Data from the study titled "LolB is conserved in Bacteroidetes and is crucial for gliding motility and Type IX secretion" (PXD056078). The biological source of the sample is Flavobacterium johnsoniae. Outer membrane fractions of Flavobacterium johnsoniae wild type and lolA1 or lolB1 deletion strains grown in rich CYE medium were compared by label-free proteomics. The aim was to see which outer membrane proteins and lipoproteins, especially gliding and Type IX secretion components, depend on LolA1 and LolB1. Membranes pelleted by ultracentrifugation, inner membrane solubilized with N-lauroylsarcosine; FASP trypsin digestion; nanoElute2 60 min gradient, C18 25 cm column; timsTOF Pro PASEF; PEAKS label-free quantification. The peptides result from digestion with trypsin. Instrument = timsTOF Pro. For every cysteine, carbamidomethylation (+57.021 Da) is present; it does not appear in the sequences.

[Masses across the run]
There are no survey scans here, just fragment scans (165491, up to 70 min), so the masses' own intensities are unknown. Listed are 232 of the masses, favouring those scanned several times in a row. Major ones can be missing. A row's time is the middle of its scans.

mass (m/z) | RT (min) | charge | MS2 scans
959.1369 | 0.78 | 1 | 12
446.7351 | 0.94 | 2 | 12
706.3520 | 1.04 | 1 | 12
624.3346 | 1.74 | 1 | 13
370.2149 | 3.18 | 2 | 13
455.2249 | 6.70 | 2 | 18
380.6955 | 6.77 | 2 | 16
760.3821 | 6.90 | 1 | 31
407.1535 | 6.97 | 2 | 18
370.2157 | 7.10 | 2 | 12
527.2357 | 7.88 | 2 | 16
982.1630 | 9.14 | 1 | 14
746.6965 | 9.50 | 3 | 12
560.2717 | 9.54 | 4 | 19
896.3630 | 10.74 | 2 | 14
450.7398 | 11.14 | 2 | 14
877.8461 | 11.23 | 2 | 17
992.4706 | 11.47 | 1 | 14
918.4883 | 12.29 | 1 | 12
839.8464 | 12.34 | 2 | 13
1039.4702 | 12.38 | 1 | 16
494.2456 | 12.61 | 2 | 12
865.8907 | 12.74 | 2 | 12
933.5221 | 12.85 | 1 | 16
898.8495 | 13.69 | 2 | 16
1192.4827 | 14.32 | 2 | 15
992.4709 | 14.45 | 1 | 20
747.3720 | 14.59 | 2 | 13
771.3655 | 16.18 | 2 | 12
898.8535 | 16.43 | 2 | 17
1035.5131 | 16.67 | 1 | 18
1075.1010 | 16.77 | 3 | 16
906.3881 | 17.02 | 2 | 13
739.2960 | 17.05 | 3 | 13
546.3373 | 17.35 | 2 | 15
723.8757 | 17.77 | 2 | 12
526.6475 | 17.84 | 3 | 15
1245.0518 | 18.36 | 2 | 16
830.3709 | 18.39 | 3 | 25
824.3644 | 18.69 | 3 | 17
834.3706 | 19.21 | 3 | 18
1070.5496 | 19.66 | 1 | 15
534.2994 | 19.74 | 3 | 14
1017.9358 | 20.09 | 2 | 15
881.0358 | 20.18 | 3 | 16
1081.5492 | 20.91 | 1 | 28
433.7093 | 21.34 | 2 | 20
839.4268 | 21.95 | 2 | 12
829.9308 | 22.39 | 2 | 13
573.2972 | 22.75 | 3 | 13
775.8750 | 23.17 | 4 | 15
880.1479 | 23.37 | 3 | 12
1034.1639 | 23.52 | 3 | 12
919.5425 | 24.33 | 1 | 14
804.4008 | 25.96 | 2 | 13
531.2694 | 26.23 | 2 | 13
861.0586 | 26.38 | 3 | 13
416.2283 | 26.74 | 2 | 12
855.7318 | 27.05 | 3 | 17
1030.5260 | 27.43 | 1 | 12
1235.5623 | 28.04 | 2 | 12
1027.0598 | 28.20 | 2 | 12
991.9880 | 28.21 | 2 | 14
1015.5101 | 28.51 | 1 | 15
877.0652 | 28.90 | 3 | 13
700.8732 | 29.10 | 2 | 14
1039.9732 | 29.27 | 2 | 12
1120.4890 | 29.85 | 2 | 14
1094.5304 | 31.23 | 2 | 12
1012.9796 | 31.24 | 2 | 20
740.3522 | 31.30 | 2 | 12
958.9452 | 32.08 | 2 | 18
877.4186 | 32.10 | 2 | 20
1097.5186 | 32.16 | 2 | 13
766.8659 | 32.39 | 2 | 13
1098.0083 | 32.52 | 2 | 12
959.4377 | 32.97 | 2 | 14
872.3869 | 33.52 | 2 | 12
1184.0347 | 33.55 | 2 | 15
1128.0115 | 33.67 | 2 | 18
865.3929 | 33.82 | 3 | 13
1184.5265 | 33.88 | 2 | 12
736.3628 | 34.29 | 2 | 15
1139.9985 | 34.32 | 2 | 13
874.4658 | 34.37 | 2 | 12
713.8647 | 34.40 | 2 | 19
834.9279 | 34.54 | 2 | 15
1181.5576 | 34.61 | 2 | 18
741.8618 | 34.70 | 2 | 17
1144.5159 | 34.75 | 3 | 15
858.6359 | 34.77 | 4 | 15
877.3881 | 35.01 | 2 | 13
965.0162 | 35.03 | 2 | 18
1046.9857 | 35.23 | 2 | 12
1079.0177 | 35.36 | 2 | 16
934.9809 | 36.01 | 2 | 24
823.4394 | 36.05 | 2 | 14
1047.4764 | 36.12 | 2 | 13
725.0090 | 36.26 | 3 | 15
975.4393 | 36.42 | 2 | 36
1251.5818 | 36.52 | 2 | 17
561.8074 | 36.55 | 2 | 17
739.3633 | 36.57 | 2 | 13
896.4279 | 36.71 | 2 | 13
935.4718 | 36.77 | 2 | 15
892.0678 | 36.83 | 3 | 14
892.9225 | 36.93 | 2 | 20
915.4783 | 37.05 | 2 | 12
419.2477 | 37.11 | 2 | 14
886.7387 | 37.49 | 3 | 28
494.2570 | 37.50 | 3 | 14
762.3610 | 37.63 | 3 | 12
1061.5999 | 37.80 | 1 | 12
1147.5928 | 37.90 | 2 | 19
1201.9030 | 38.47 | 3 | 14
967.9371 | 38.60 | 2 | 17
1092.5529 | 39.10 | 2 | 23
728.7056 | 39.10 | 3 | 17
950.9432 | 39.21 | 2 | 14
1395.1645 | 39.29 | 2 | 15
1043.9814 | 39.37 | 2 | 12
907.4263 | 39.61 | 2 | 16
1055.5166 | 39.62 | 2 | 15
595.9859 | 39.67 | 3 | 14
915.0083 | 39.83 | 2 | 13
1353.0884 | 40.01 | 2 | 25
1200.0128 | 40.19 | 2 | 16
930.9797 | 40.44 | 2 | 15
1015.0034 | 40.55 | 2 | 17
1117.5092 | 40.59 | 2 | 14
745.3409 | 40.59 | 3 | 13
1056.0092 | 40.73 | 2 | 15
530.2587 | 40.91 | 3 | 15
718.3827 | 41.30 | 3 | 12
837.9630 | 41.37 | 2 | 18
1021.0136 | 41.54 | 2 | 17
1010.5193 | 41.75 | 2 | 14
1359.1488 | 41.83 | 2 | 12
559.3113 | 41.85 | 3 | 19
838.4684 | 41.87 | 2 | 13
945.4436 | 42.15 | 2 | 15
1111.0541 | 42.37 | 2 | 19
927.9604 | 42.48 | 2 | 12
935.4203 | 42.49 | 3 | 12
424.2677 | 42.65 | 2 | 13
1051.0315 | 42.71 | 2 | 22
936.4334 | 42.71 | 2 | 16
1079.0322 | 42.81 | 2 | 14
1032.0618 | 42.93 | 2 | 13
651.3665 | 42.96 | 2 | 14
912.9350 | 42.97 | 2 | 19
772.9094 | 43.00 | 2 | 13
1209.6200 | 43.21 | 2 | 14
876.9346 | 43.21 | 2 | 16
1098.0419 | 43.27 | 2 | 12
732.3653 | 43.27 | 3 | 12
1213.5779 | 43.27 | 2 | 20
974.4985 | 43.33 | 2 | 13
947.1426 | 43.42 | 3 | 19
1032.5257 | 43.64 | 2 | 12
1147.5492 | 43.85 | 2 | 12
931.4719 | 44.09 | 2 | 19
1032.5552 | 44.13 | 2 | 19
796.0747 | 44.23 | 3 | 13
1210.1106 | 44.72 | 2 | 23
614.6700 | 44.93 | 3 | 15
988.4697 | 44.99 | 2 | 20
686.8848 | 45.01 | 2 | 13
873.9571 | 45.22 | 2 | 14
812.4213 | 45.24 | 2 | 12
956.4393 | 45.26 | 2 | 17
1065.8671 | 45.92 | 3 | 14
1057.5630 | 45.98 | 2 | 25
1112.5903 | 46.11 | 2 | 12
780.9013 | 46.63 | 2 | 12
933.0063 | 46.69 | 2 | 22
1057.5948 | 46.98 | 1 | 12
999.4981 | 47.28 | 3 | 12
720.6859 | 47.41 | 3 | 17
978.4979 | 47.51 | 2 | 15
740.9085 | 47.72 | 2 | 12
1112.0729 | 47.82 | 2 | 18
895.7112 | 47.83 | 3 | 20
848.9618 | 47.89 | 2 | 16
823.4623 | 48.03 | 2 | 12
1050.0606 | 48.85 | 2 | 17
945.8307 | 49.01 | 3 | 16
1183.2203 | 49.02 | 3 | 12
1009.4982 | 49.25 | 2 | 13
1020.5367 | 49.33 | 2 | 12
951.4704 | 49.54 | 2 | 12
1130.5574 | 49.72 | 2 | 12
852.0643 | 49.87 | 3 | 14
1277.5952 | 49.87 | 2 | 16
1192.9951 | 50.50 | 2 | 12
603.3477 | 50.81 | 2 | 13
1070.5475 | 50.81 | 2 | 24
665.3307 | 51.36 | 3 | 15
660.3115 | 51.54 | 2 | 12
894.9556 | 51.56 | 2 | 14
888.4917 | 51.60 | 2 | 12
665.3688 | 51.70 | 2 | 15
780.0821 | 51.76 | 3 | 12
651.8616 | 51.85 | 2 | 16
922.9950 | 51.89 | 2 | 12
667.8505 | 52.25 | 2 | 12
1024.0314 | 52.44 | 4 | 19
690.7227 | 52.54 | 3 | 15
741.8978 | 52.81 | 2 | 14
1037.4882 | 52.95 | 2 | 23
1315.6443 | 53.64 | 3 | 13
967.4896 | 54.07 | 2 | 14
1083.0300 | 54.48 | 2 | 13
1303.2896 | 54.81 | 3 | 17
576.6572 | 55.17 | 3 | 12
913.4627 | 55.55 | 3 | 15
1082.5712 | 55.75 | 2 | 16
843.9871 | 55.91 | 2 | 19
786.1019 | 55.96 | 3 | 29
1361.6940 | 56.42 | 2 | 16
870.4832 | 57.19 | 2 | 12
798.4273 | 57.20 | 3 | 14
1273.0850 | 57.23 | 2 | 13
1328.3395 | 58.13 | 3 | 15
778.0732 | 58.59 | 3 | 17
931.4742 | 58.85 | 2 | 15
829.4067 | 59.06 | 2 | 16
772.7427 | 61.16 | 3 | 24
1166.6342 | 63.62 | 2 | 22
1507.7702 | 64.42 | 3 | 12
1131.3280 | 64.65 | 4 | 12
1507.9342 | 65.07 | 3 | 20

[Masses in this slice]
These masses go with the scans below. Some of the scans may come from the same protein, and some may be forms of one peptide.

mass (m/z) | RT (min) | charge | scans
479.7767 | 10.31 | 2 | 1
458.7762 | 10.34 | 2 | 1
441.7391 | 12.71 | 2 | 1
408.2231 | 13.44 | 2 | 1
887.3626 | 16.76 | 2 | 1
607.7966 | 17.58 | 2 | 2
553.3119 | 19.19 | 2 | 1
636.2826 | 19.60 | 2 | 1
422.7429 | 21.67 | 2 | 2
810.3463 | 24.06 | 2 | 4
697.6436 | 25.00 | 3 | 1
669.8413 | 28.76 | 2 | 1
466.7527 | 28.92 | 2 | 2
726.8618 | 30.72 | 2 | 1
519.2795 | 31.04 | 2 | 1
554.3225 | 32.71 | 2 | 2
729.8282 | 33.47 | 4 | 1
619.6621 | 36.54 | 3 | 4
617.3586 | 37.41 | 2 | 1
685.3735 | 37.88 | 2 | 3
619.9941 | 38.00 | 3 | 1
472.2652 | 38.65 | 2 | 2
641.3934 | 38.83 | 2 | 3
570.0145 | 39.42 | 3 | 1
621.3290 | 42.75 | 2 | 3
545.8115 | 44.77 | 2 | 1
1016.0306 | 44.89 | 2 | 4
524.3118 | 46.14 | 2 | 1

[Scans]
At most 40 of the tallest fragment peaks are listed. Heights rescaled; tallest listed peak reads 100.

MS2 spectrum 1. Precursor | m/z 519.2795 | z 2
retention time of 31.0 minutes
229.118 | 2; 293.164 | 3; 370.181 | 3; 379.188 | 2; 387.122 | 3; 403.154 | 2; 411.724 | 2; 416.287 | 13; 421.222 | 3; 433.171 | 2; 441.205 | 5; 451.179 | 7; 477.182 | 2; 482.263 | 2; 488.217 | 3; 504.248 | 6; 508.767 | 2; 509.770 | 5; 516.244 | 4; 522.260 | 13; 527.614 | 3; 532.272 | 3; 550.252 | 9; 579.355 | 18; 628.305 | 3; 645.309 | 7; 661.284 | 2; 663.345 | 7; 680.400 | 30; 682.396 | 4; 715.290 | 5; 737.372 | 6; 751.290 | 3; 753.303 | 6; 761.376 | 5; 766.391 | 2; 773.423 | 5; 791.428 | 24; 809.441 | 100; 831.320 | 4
Assigned peaks:
  229.118 b2
  416.287 y4
  441.205 b4-H2O
  579.355 y5
  661.284 b6-H2O
  680.400 y6
  791.428 y7-H2O
  809.441 y7
Possible identities:
1. DIETYGVIK	0.98

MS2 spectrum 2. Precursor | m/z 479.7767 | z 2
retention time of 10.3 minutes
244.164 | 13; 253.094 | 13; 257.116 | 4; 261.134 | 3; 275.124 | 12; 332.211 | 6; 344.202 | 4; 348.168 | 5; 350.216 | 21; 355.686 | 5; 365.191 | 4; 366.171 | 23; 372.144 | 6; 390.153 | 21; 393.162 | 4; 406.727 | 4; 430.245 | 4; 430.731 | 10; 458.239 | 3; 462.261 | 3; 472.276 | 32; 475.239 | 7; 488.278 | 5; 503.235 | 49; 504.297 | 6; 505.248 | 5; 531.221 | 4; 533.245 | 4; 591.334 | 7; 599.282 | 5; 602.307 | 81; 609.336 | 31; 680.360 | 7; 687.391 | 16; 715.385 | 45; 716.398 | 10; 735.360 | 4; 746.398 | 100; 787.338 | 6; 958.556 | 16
Assigned peaks:
  244.164 y2
  253.094 int. HD
  275.124 int. HH
  332.211 b3-H2O
  350.216 b3
  365.191 y6-NH3 2+
  390.153 int. HHD
  406.727 b7 2+
  430.245 y7 2+
  472.276 y4
  503.235 int. IHHD
  591.334 y5-H2O
  602.307 b5
  609.336 y5
  687.391 a6
  715.385 b6
  746.398 y6
Possible identities:
1. VIHHDIPK	0.99

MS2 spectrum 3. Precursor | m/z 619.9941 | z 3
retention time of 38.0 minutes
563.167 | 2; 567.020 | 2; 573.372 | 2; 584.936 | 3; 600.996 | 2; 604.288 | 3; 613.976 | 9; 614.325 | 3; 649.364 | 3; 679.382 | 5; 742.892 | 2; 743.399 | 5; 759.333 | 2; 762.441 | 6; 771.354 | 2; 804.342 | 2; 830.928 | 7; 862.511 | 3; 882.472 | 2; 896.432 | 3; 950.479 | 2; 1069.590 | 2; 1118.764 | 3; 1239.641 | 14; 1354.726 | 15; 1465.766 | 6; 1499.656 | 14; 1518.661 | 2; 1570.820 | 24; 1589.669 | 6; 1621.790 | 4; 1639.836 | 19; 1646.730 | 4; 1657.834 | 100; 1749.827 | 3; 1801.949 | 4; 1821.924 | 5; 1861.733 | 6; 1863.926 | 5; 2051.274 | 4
Assigned peaks:
  613.976 parent-H2O 3+
  614.325 parent-NH3 3+
  649.364 y6
  762.441 y7
  771.354 b8-H2O
  1069.590 y10
  1354.726 y13
  1465.766 y14-H2O
  1570.820 y15
  1639.836 y16-H2O
  1657.834 y16
Possible identities:
1. SLSSEN[Deamidated]GIAHVLNSSLTK	0.35
2. anything else	0.65

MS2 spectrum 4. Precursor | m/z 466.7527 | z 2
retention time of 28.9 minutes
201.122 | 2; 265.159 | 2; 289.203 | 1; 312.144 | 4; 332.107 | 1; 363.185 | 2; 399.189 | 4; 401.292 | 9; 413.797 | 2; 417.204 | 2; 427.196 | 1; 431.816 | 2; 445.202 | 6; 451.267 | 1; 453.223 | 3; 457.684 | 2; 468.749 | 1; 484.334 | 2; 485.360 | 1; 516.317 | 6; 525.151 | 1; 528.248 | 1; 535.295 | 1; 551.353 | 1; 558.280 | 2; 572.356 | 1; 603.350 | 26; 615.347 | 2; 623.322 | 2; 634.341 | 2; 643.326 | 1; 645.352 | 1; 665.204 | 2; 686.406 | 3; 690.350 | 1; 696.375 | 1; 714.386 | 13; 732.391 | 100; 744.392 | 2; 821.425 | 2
Assigned peaks:
  201.122 b2
  399.189 b4-H2O
  401.292 y3
  417.204 b4
  516.317 y4
  603.350 y5
  714.386 y6-H2O
  732.391 y6
Possible identities:
1. SIESDIIR	0.95

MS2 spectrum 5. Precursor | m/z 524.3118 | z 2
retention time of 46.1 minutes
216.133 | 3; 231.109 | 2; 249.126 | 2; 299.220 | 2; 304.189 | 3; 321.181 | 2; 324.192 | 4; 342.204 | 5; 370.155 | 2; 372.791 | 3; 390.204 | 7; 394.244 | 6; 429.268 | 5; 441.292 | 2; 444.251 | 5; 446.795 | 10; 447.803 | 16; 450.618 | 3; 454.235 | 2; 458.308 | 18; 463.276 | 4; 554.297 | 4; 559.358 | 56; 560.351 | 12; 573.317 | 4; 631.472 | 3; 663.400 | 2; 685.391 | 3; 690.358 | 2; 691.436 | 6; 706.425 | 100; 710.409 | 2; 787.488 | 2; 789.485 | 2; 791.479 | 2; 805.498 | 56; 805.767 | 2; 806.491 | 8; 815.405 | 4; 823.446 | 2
Assigned peaks:
  249.126 int. FT
  324.192 b3-H2O
  342.204 b3
  394.244 y7-H2O 2+
  458.308 y4
  559.358 y5
  685.391 b6-H2O
  706.425 y6
  787.488 y7-H2O
  805.498 y7
Possible identities:
1. EIVFTLIGR	0.99

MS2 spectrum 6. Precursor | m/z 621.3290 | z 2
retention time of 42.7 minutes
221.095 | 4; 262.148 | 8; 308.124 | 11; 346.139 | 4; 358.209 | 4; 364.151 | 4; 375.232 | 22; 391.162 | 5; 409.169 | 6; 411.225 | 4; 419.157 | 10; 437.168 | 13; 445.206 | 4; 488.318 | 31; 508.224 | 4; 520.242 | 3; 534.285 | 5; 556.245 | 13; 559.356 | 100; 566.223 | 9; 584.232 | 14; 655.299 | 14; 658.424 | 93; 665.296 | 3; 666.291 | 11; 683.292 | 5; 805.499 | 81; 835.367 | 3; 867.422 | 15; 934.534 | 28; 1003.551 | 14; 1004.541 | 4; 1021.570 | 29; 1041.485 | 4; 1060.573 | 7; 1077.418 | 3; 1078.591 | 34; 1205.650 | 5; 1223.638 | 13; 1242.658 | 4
Assigned peaks:
  221.095 b2
  262.148 y2
  308.124 b3
  346.139 int. SEF-H2O
  358.209 y3-NH3
  364.151 int. SEF
  375.232 y3
  409.169 a4
  419.157 b4-H2O
  437.168 b4
  488.318 y4
  559.356 y5
  566.223 b5-H2O
  584.232 b5
  658.424 y6
  665.296 b6-H2O
  683.292 b6
  805.499 y7
  867.422 b8
  934.534 y8
  1003.551 y9-H2O
  1004.541 y9-NH3
  1021.570 y9
  1060.573 y10-H2O
  1078.591 y10
Possible identities:
1. YGSEFVALISR	0.99

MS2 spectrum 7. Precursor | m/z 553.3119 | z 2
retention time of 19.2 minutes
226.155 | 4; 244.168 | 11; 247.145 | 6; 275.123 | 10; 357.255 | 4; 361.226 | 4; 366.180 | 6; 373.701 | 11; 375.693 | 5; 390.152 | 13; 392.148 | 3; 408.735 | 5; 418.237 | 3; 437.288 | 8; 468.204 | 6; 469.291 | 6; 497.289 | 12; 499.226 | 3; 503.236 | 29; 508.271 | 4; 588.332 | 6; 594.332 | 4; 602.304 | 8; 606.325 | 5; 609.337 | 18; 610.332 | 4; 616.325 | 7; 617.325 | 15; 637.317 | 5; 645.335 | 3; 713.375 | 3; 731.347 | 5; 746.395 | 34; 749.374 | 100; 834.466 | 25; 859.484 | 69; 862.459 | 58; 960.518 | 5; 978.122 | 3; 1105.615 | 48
Relative to scan 2, the neutral mass is about 147.07 Da heavier. The peaks in common include that scan's y2, y5 and y6. Shifted by that mass: scan 2's b3 to 497.289 (b4 here), b5 to 749.374 (b6 here), b6 to 862.459 (b7 here).
Assigned peaks:
  226.155 y2-H2O
  244.168 y2
  247.145 b2
  357.255 y3
  366.180 int. HDI
  373.701 y6 2+
  390.152 int. HHD
  469.291 a4
  497.289 b4
  503.236 int. IHHD
  609.337 y5
  746.395 y6
  749.374 b6
  834.466 a7
  859.484 y7
  862.459 b7
  1105.615 parent
Possible identities:
1. FVIHHDIPK	0.99

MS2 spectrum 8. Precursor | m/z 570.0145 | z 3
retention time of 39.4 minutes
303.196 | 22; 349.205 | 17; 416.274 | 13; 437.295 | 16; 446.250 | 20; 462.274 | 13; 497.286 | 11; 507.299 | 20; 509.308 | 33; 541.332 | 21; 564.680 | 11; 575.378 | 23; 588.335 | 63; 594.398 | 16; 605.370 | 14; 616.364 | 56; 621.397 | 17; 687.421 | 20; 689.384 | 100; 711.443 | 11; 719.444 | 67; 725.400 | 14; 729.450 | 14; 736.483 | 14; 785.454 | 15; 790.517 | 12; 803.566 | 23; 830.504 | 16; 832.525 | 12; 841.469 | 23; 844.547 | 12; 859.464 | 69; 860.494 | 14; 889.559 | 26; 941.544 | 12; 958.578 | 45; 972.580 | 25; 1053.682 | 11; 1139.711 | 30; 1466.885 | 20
Assigned peaks:
  303.196 b6-H2O 2+
  416.274 b8-H2O 2+
  509.308 b5-NH3
  588.335 y6
  605.370 b6-H2O
  689.384 y7
  719.444 b7-NH3
  736.483 b7
  785.454 y8-NH3
  832.525 b8-NH3
  841.469 y9-H2O
  889.559 b9-NH3
  972.580 y10
  1466.885 y15
Possible identities:
1. QLGKVPIIGLTATATPK	0.90

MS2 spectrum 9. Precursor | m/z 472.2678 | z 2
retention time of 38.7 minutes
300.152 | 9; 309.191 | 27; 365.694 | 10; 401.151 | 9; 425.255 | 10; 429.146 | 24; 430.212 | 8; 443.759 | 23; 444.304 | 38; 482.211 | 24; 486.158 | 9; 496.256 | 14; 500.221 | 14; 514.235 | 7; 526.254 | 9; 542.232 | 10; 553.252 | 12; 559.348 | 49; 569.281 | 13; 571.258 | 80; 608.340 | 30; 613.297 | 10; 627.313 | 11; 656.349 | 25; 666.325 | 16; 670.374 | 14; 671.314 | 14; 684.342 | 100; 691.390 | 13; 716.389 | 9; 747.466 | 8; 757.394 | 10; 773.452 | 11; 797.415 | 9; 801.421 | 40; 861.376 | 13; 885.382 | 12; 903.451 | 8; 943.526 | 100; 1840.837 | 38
Assigned peaks:
  401.151 int. T[Dehydrated]MDA
  443.759 y8 2+
  482.211 b5-H2O
  500.221 b5
  553.252 b6-H2O
  559.348 y5
  571.258 b6
  656.349 a7
  666.325 b7-H2O
  684.342 b7
Possible identities:
1. GLT[Dehydrated]MDALIK	0.85
2. anything else	0.15

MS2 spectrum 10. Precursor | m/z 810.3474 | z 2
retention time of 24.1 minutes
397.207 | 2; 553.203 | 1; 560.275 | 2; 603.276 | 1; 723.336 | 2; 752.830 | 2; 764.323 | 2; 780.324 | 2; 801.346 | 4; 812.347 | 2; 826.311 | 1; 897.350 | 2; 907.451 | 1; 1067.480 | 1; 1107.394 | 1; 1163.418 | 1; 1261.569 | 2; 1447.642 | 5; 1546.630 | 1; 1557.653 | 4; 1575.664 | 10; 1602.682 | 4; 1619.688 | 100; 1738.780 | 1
Assigned peaks:
  397.207 y3
  553.203 b6
  560.275 y4
  723.336 y5
  752.830 y13 2+
  801.346 parent-H2O 2+
  826.311 b8
  897.350 b9
  907.451 y7
  1067.480 y8
  1261.569 y10
  1447.642 y12
  1619.688 parent
Possible identities:
1. DGGEGHCLAYYSYK	0.99

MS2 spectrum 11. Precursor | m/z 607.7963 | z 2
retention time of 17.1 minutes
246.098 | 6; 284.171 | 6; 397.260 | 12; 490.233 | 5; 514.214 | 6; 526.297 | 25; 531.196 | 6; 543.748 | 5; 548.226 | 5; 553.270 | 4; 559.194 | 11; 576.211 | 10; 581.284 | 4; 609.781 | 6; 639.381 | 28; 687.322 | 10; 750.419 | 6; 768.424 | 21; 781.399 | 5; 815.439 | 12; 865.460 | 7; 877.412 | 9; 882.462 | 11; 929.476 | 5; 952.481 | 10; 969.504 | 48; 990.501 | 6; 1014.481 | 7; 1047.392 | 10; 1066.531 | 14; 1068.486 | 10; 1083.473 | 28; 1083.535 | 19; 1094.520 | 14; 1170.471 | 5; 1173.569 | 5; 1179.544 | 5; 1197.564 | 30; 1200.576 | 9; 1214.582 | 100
Assigned peaks:
  284.171 y2
  397.260 y3
  526.297 y4
  576.211 b5
  639.381 y5
  750.419 y6-H2O
  768.424 y6
  882.462 y7
  952.481 y8-NH3
  969.504 y8
  1066.531 y9-NH3
  1068.486 b9
  1083.535 y9
  1214.582 parent
Possible identities:
1. MNSNEIEIHK	0.99

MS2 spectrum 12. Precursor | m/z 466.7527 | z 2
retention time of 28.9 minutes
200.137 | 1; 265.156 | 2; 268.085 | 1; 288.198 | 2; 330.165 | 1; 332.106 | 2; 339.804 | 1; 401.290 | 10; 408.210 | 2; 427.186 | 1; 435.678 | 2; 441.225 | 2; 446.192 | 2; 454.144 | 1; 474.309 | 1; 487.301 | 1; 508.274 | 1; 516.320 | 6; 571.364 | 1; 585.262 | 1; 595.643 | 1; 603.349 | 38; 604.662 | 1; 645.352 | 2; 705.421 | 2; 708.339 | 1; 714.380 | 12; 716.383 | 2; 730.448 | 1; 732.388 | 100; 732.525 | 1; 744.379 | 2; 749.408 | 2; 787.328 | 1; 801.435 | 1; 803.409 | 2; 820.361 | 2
The same precursor as scan 4 and at about the same time. Recurring here: scan 4's y3, y4, y5 and y6.
Assigned peaks:
  288.198 y2
  330.165 b3
  401.290 y3
  516.320 y4
  603.349 y5
  714.380 y6-H2O
  732.388 y6
Possible identities:
1. SIESDIIR	0.99

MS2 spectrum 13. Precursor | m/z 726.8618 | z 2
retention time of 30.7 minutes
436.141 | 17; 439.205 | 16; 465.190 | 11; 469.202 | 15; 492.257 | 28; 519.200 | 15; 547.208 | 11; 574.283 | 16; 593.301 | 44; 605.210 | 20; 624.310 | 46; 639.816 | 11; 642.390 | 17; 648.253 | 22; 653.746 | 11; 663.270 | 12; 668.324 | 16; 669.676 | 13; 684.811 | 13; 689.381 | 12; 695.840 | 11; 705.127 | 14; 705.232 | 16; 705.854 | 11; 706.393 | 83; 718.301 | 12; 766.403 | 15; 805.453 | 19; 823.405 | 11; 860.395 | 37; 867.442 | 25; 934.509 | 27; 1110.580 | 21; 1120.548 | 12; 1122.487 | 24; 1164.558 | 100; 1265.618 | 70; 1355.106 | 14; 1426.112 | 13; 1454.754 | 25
Assigned peaks:
  492.257 y4
  519.200 b6
  593.301 y5
  639.816 y12 2+
  642.390 y6-CH4SO
  648.253 b7
  706.393 y6
  805.453 y7
  860.395 b9
  934.509 y8
  1120.548 y10
Possible identities:
1. SSGTADEVLTGM[Oxidation]LR	0.90

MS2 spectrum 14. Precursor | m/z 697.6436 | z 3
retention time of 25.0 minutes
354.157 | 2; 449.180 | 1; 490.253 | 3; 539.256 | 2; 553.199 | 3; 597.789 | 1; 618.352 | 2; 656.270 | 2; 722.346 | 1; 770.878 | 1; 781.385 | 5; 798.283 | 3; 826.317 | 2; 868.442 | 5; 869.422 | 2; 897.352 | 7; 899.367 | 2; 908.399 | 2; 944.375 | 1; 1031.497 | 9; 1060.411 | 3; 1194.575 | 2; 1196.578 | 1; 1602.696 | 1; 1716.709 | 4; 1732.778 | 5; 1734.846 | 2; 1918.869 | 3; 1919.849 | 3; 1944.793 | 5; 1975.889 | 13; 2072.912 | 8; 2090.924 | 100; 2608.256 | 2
Against scan 10, this peptide measures about 471.23 Da heavier. The peaks in common include that scan's b6, b8 and b9. Moved by the same mass: scan 10's y3 to 868.442 (y7 here), y4 to 1031.497 (y8 here), y5 to 1194.575 (y9 here), y10 to 1732.778 (y14 here), y12 to 1918.869 (y16 here).
Assigned peaks:
  449.180 b9 2+
  490.253 y4
  553.199 b6
  597.789 y9 2+
  618.352 y5
  826.317 b8
  868.442 y7
  897.352 b9
  899.367 b16-H2O 2+
  908.399 b16 2+
  1031.497 y8
  1060.411 b10
  1194.575 y9
  1716.709 b15
  1732.778 y14
  1918.869 y16
  1944.793 b17
  1975.889 y17
  2090.924 parent
Possible identities:
1. DGGEGHCLAYYSYKDVEK	0.99

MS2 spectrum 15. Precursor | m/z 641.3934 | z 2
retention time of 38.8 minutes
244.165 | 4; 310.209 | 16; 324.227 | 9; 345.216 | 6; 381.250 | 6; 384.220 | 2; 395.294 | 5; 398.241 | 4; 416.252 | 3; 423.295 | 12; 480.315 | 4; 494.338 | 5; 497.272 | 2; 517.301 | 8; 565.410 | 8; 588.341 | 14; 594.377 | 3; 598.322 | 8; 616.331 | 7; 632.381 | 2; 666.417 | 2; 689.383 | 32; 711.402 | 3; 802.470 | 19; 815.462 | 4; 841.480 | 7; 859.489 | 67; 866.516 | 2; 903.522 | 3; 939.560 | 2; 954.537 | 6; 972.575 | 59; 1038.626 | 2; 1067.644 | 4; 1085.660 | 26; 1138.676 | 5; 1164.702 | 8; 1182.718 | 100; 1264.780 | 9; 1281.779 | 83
Compared with scan 8, this peptide measures about 426.25 Da lighter. Shared peaks include that scan's y6, y7 and y10.
Assigned peaks:
  244.165 y2
  310.209 b3
  324.227 int. PII
  345.216 y3
  381.250 int. PIIG
  398.241 y4-H2O
  416.252 y4
  423.295 b4
  480.315 b5
  494.338 int. PIIGL
  517.301 y5
  588.341 y6
  632.381 parent-H2O 2+
  689.383 y7
  802.470 y8
  841.480 y9-H2O
  859.489 y9
  972.575 y10
  1038.626 b11
  1067.644 y11-H2O
  1085.660 y11
  1164.702 y12-H2O
  1182.718 y12
  1281.779 parent
Possible identities:
1. VPIIGLTATATPK	0.99

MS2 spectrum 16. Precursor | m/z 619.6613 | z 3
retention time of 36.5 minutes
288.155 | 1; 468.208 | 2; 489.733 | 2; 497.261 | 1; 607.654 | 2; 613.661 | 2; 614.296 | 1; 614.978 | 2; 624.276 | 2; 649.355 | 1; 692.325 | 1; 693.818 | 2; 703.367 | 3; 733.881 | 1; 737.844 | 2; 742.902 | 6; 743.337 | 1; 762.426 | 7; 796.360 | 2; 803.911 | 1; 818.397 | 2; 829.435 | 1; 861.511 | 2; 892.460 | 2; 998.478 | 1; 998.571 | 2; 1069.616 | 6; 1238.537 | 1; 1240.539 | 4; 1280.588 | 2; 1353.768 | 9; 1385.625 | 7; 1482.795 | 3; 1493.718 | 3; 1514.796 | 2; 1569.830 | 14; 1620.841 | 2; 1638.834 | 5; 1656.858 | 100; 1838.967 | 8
Assigned peaks:
  288.155 b3
  489.733 b10-H2O 2+
  613.661 parent-H2O 3+
  649.355 y6
  762.426 y7
  861.511 y8
  998.571 y9
  1069.616 y10
  1353.768 y13
  1482.795 y14
  1569.830 y15
  1638.834 y16-H2O
  1656.858 y16
Possible identities:
1. SLSSENGIAHVLNSSLTK	0.99

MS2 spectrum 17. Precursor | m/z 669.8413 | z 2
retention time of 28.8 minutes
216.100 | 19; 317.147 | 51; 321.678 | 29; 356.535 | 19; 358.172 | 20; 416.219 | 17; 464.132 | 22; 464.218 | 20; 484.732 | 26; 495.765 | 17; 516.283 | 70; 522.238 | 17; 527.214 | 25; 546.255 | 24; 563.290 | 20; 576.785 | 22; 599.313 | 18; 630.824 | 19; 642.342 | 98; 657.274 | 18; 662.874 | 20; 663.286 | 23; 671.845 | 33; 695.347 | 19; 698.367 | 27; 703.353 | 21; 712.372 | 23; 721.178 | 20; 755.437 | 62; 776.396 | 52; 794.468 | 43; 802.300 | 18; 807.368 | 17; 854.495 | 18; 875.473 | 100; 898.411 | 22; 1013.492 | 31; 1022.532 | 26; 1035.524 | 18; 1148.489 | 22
Assigned peaks:
  216.100 b2
  317.147 b3
  464.218 b4
  516.283 y6
  546.255 b5-NH3
  563.290 b5
  776.396 y8
  875.473 y9
  1022.532 y10
Possible identities:
1. TNTFVIM[Oxidation]PTGGGK	0.90

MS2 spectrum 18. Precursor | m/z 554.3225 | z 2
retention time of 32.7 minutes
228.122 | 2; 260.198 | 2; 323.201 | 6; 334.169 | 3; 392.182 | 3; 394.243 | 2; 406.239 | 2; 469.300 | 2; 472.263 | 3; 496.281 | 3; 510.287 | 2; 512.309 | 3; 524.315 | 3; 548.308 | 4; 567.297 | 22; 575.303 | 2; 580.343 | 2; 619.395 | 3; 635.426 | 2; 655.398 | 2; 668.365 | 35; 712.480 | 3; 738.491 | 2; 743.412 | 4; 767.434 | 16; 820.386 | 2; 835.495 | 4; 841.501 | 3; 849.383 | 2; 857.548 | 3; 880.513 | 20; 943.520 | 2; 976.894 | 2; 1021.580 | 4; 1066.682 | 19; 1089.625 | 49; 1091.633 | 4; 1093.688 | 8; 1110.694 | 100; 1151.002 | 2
Assigned peaks:
  510.287 y4
  524.315 b5-NH3
  580.343 b6-H2O
  668.365 y6
  743.412 b7-H2O
  767.434 y7
  880.513 y8
  943.520 b9-H2O
Possible identities:
1. QVLVTGYLSK	0.90

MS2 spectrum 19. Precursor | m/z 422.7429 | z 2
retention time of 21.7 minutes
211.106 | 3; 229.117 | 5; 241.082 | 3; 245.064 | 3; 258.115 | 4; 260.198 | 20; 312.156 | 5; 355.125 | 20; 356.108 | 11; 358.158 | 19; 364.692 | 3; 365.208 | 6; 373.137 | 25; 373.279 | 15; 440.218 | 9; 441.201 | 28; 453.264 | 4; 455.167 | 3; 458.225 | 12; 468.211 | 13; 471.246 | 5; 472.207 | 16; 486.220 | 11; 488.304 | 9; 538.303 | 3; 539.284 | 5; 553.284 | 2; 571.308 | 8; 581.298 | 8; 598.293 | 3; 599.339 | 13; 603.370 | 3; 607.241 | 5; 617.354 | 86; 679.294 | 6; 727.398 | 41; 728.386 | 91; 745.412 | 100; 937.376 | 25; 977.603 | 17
Assigned peaks:
  211.106 b2-NH3
  229.117 int. DI
  260.198 y2
  355.125 int. QED-H2O
  364.692 y6-NH3 2+
  373.137 int. QED
  373.279 y3
  471.246 int. EDIL
  472.207 b4
  486.220 int. QEDI
  488.304 y4
  599.339 y5-H2O
  617.354 y5
  727.398 y6-H2O
  728.386 y6-NH3
  745.412 y6
Possible identities:
1. VQEDILK	0.99

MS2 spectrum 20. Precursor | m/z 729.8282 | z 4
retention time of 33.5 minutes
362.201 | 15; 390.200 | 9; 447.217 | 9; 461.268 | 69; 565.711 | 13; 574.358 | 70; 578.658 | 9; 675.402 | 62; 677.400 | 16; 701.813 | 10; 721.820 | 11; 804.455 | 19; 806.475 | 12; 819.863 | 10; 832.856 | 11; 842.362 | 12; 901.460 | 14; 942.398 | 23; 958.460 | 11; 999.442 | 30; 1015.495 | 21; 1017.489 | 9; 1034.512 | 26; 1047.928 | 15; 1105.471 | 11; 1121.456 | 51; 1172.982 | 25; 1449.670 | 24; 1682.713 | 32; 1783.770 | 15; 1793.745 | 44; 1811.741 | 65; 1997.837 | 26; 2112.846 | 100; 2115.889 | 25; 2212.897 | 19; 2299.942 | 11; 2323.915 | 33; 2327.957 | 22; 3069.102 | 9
Assigned peaks:
  362.201 y4
  461.268 y5
  574.358 y6
  675.402 y7
  804.455 y8
  832.856 b14-H2O 2+
  901.460 y9-H2O
  1017.489 y10-NH3
  1034.512 y10
  1047.928 b18-H2O 2+
  1105.471 y20-NH3 2+
  1121.456 b19 2+
  1682.713 b14
  1783.770 a15
  1793.745 b15-H2O
  1811.741 b15
  1997.837 b17
  2112.846 b18
Possible identities:
1. KPVSFMMSEDHEYTEADDETIVTGGK	0.90

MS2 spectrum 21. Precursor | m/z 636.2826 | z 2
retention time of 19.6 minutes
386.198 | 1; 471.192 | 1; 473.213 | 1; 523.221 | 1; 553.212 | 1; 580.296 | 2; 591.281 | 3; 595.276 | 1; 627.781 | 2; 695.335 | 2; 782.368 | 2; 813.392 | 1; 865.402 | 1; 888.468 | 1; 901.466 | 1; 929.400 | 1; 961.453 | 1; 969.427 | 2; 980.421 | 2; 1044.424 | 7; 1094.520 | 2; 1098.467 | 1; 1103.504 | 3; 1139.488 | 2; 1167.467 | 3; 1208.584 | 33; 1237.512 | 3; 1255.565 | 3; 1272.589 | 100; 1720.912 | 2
Assigned peaks:
  627.781 parent-NH3 2+
  695.335 y6
  782.368 y7
  865.402 y8-CH4SO
  929.400 y8
  1044.424 y9
  1139.488 y10-H2O
Possible identities:
1. NLDM[Oxidation]SDANTFK	0.90

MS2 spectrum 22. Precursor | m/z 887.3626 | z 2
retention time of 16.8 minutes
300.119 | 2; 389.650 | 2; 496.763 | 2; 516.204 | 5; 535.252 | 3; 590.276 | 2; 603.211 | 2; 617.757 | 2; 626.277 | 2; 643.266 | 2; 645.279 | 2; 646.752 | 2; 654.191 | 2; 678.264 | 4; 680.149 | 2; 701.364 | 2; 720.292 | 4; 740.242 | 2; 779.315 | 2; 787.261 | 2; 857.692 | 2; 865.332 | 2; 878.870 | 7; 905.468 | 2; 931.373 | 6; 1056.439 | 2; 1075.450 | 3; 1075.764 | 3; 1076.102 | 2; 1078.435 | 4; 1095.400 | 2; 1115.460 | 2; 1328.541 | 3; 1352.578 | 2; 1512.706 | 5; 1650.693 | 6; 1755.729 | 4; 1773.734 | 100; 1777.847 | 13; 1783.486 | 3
Assigned peaks:
  300.119 b3-H2O
  643.266 y5
  678.264 b6-H2O
  720.292 y13-NH3 2+
  779.315 y14 2+
  931.373 y9
  1078.435 y10
  1328.541 y12
Possible identities:
1. TDTQSYFGSGSDHDEK	0.90

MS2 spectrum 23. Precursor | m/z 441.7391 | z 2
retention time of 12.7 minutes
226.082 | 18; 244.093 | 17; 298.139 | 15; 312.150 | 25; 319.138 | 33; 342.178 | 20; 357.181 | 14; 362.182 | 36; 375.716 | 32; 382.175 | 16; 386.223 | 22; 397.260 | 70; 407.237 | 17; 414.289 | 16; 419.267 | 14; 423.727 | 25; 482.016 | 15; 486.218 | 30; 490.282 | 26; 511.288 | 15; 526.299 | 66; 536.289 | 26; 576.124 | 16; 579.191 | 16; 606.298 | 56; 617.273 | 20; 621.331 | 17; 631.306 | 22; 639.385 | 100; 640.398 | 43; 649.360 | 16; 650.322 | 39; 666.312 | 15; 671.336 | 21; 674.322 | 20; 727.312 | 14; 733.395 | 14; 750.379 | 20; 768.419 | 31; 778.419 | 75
Compared with scan 11, the neutral mass is about 332.11 Da lighter. The peaks in common include that scan's y3, y4, y5 and y6. Shifted by that mass: scan 11's b5 to 244.093 (b2 here).
Assigned peaks:
  226.082 b2-H2O
  244.093 b2
  357.181 b3
  375.716 y6-H2O 2+
  397.260 y3
  486.218 b4
  526.299 y4
  639.385 y5
  768.419 y6
Possible identities:
1. NEIEIHK	0.85
2. anything else	0.15

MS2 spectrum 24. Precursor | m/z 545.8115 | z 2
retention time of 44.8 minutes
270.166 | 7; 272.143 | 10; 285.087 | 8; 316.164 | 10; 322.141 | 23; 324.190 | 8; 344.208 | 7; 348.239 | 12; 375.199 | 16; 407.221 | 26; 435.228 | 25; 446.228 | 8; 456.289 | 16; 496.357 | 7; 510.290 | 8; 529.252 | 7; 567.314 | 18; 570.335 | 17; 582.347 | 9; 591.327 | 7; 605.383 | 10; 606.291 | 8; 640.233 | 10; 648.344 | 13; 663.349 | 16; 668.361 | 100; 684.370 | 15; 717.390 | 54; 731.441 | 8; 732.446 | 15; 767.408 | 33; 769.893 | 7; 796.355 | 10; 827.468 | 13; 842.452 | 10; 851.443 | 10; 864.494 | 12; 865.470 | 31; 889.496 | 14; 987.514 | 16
Assigned peaks:
  322.141 int. TGY
  324.190 b3
  510.290 y4
  567.314 y5
  668.361 y6
Possible identities:
1. [Gln->pyro-Glu]-QVLVTGYLSK	0.90

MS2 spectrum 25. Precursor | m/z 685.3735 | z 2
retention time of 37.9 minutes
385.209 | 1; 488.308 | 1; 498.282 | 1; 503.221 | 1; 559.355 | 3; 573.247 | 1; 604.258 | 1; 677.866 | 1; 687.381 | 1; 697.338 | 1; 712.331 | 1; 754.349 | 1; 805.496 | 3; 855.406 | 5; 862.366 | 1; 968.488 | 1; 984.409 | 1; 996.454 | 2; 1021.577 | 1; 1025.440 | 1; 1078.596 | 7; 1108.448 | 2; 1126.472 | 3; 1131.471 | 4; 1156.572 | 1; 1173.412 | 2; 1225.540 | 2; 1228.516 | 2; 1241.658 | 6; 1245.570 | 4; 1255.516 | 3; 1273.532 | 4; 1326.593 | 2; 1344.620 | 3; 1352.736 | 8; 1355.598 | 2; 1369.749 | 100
Relative to scan 6, this peptide measures about 128.09 Da heavier. Shared peaks include scan 6's y5, y7, y9 and y10. Shifted by that mass: scan 6's b5 to 712.331 (b6 here).
Assigned peaks:
  559.355 y5
  712.331 b6
  805.496 y7
  1021.577 y9
  1078.596 y10
  1241.658 y11
  1369.749 parent
Possible identities:
1. KYGSEFVALISR	0.90
Another precursor seems to contribute: LTSTITGVEM[Oxidation]FR, charge 2, m/z 685.85; its peaks: y5 697.338, y7 855.406, y8 968.488, y10 1156.572

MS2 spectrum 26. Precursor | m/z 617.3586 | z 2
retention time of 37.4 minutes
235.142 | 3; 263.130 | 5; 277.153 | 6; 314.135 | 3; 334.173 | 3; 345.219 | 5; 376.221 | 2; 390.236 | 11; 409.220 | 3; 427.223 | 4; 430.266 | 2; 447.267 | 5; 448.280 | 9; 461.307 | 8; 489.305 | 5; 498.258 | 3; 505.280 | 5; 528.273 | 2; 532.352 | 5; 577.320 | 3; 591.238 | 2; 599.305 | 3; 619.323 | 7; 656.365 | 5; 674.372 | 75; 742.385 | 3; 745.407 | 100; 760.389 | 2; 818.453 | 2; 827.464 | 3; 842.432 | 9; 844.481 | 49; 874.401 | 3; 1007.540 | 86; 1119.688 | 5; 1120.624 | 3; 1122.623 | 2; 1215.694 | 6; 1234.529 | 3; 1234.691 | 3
Assigned peaks:
  277.153 int. LY
  314.135 int. PES
  334.173 int. YVA
  376.221 int. LYV
  390.236 b3
  430.266 y4-H2O
  448.280 y4
  489.305 b4
  577.320 y5
  656.365 y6-H2O
  674.372 y6
  745.407 y7
  844.481 y8
  1007.540 y9
  1120.624 y10
Possible identities:
1. LLYVAPESLTK	0.99

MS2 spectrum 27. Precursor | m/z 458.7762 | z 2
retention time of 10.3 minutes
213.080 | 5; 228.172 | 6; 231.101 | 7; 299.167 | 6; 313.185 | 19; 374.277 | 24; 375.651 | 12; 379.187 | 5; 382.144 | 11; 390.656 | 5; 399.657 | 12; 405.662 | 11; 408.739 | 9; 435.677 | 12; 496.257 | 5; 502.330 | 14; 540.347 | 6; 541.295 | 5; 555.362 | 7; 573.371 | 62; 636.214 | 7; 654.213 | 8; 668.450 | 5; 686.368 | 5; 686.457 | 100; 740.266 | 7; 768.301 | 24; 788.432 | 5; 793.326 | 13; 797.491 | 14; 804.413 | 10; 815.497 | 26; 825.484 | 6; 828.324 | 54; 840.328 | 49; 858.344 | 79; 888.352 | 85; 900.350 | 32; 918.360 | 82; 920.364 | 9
Assigned peaks:
  231.101 b2
  313.185 int. IAQ
  374.277 y3
  502.330 y4
  573.371 y5
  686.457 y6
  797.491 y7-H2O
  815.497 y7
Possible identities:
1. TEIAQVKK	0.90
2. TELANLKK	0.05
More than one sequence is compatible with the scan.

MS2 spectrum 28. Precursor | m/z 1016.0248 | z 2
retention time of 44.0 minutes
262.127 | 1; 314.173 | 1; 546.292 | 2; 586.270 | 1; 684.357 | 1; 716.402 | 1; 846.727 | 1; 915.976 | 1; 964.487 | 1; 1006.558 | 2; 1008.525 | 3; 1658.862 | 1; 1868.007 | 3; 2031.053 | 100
Assigned peaks:
  546.292 y6
  716.402 b6
  1868.007 y17
  2031.053 parent
Possible identities:
1. YPITLQELYNIHGVGEGK	0.60
2. anything else	0.40

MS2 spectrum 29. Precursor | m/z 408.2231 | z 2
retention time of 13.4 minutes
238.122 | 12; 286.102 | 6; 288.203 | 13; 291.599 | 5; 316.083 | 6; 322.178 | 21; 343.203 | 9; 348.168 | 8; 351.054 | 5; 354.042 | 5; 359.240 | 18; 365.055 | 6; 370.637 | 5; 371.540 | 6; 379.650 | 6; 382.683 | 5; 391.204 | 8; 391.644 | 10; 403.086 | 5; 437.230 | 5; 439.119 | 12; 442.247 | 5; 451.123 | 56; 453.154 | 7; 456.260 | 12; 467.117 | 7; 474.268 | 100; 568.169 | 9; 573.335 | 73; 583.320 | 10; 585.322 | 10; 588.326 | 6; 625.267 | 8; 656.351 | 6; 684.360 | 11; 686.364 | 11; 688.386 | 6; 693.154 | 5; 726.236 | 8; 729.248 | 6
Assigned peaks:
  288.203 y2
  359.240 y3
  456.260 y4-H2O
  474.268 y4
  573.335 y5
  684.360 y6-NH3
Possible identities:
1. NQVDAIR	0.95

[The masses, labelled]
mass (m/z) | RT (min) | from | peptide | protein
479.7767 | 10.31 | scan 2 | VIHHDIPK | DNA helicase RecQ (A5FNA4)
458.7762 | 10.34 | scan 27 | TEIAQVKK | DNA helicase RecQ (A5FNA4)
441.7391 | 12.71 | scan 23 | NEIEIHK | DNA helicase RecQ (A5FNA4)
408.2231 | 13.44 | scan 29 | NQVDAIR | DNA helicase RecQ (A5FNA4)
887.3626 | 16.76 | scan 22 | TDTQSYFGSGSDHDEK | DNA helicase RecQ (A5FNA4)
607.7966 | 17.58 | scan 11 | MNSNEIEIHK | DNA helicase RecQ (A5FNA4)
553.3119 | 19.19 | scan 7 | FVIHHDIPK | DNA helicase RecQ (A5FNA4)
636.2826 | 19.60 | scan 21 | NLDM[Oxidation]SDANTFK | DNA helicase RecQ (A5FNA4)
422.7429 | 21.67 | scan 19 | VQEDILK | DNA helicase RecQ (A5FNA4)
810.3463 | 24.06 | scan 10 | DGGEGHCLAYYSYK | DNA helicase RecQ (A5FNA4)
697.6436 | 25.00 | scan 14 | DGGEGHCLAYYSYKDVEK | DNA helicase RecQ (A5FNA4)
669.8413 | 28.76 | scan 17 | TNTFVIM[Oxidation]PTGGGK | DNA helicase RecQ (A5FNA4)
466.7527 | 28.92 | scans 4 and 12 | SIESDIIR | DNA helicase RecQ (A5FNA4)
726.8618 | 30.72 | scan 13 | SSGTADEVLTGM[Oxidation]LR | DNA helicase RecQ (A5FNA4)
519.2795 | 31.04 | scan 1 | DIETYGVIK | DNA helicase RecQ (A5FNA4)
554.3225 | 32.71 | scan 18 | QVLVTGYLSK | DNA helicase RecQ (A5FNA4)
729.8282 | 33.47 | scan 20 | KPVSFMMSEDHEYTEADDETIVTGGK | DNA helicase RecQ (A5FNA4)
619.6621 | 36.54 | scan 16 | SLSSENGIAHVLNSSLTK | DNA helicase RecQ (A5FNA4)
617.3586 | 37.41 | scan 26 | LLYVAPESLTK | DNA helicase RecQ (A5FNA4)
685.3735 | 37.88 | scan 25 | KYGSEFVALISR | DNA helicase RecQ (A5FNA4)
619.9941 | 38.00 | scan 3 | SLSSEN[Deamidated]GIAHVLNSSLTK (only a guess) | DNA helicase RecQ (A5FNA4), if the peptide is right
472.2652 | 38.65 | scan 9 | GLT[Dehydrated]MDALIK | DNA helicase RecQ (A5FNA4)
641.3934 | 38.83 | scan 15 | VPIIGLTATATPK | DNA helicase RecQ (A5FNA4)
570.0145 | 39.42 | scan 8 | QLGKVPIIGLTATATPK | DNA helicase RecQ (A5FNA4)
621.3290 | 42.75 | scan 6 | YGSEFVALISR | DNA helicase RecQ (A5FNA4)
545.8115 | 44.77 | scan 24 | [Gln->pyro-Glu]-QVLVTGYLSK | DNA helicase RecQ (A5FNA4)
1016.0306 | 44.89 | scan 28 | YPITLQELYNIHGVGEGK (uncertain) | DNA helicase RecQ (A5FNA4), if the peptide is right
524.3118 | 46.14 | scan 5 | EIVFTLIGR | DNA helicase RecQ (A5FNA4)

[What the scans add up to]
- Scans 1, 2, 4, 5, 6, 7, 8, 9, 10, 11, 12, 13, 14, 15, 16, 17, 18, 19, 20, 21, 22, 23, 24, 25, 26, 27 and 29: 25 peptides of DNA helicase RecQ (Fjoh_0281, A5FNA4). These scans cover residues 1-10, 36-48, 75-107, 116-126, 169-203, 221-228, 306-314, 329-346, 436-444, 454-469, 477-495, 506-545, 595-606 and 652-660 of its 731 residues. Scans 3 and 28 may belong here too.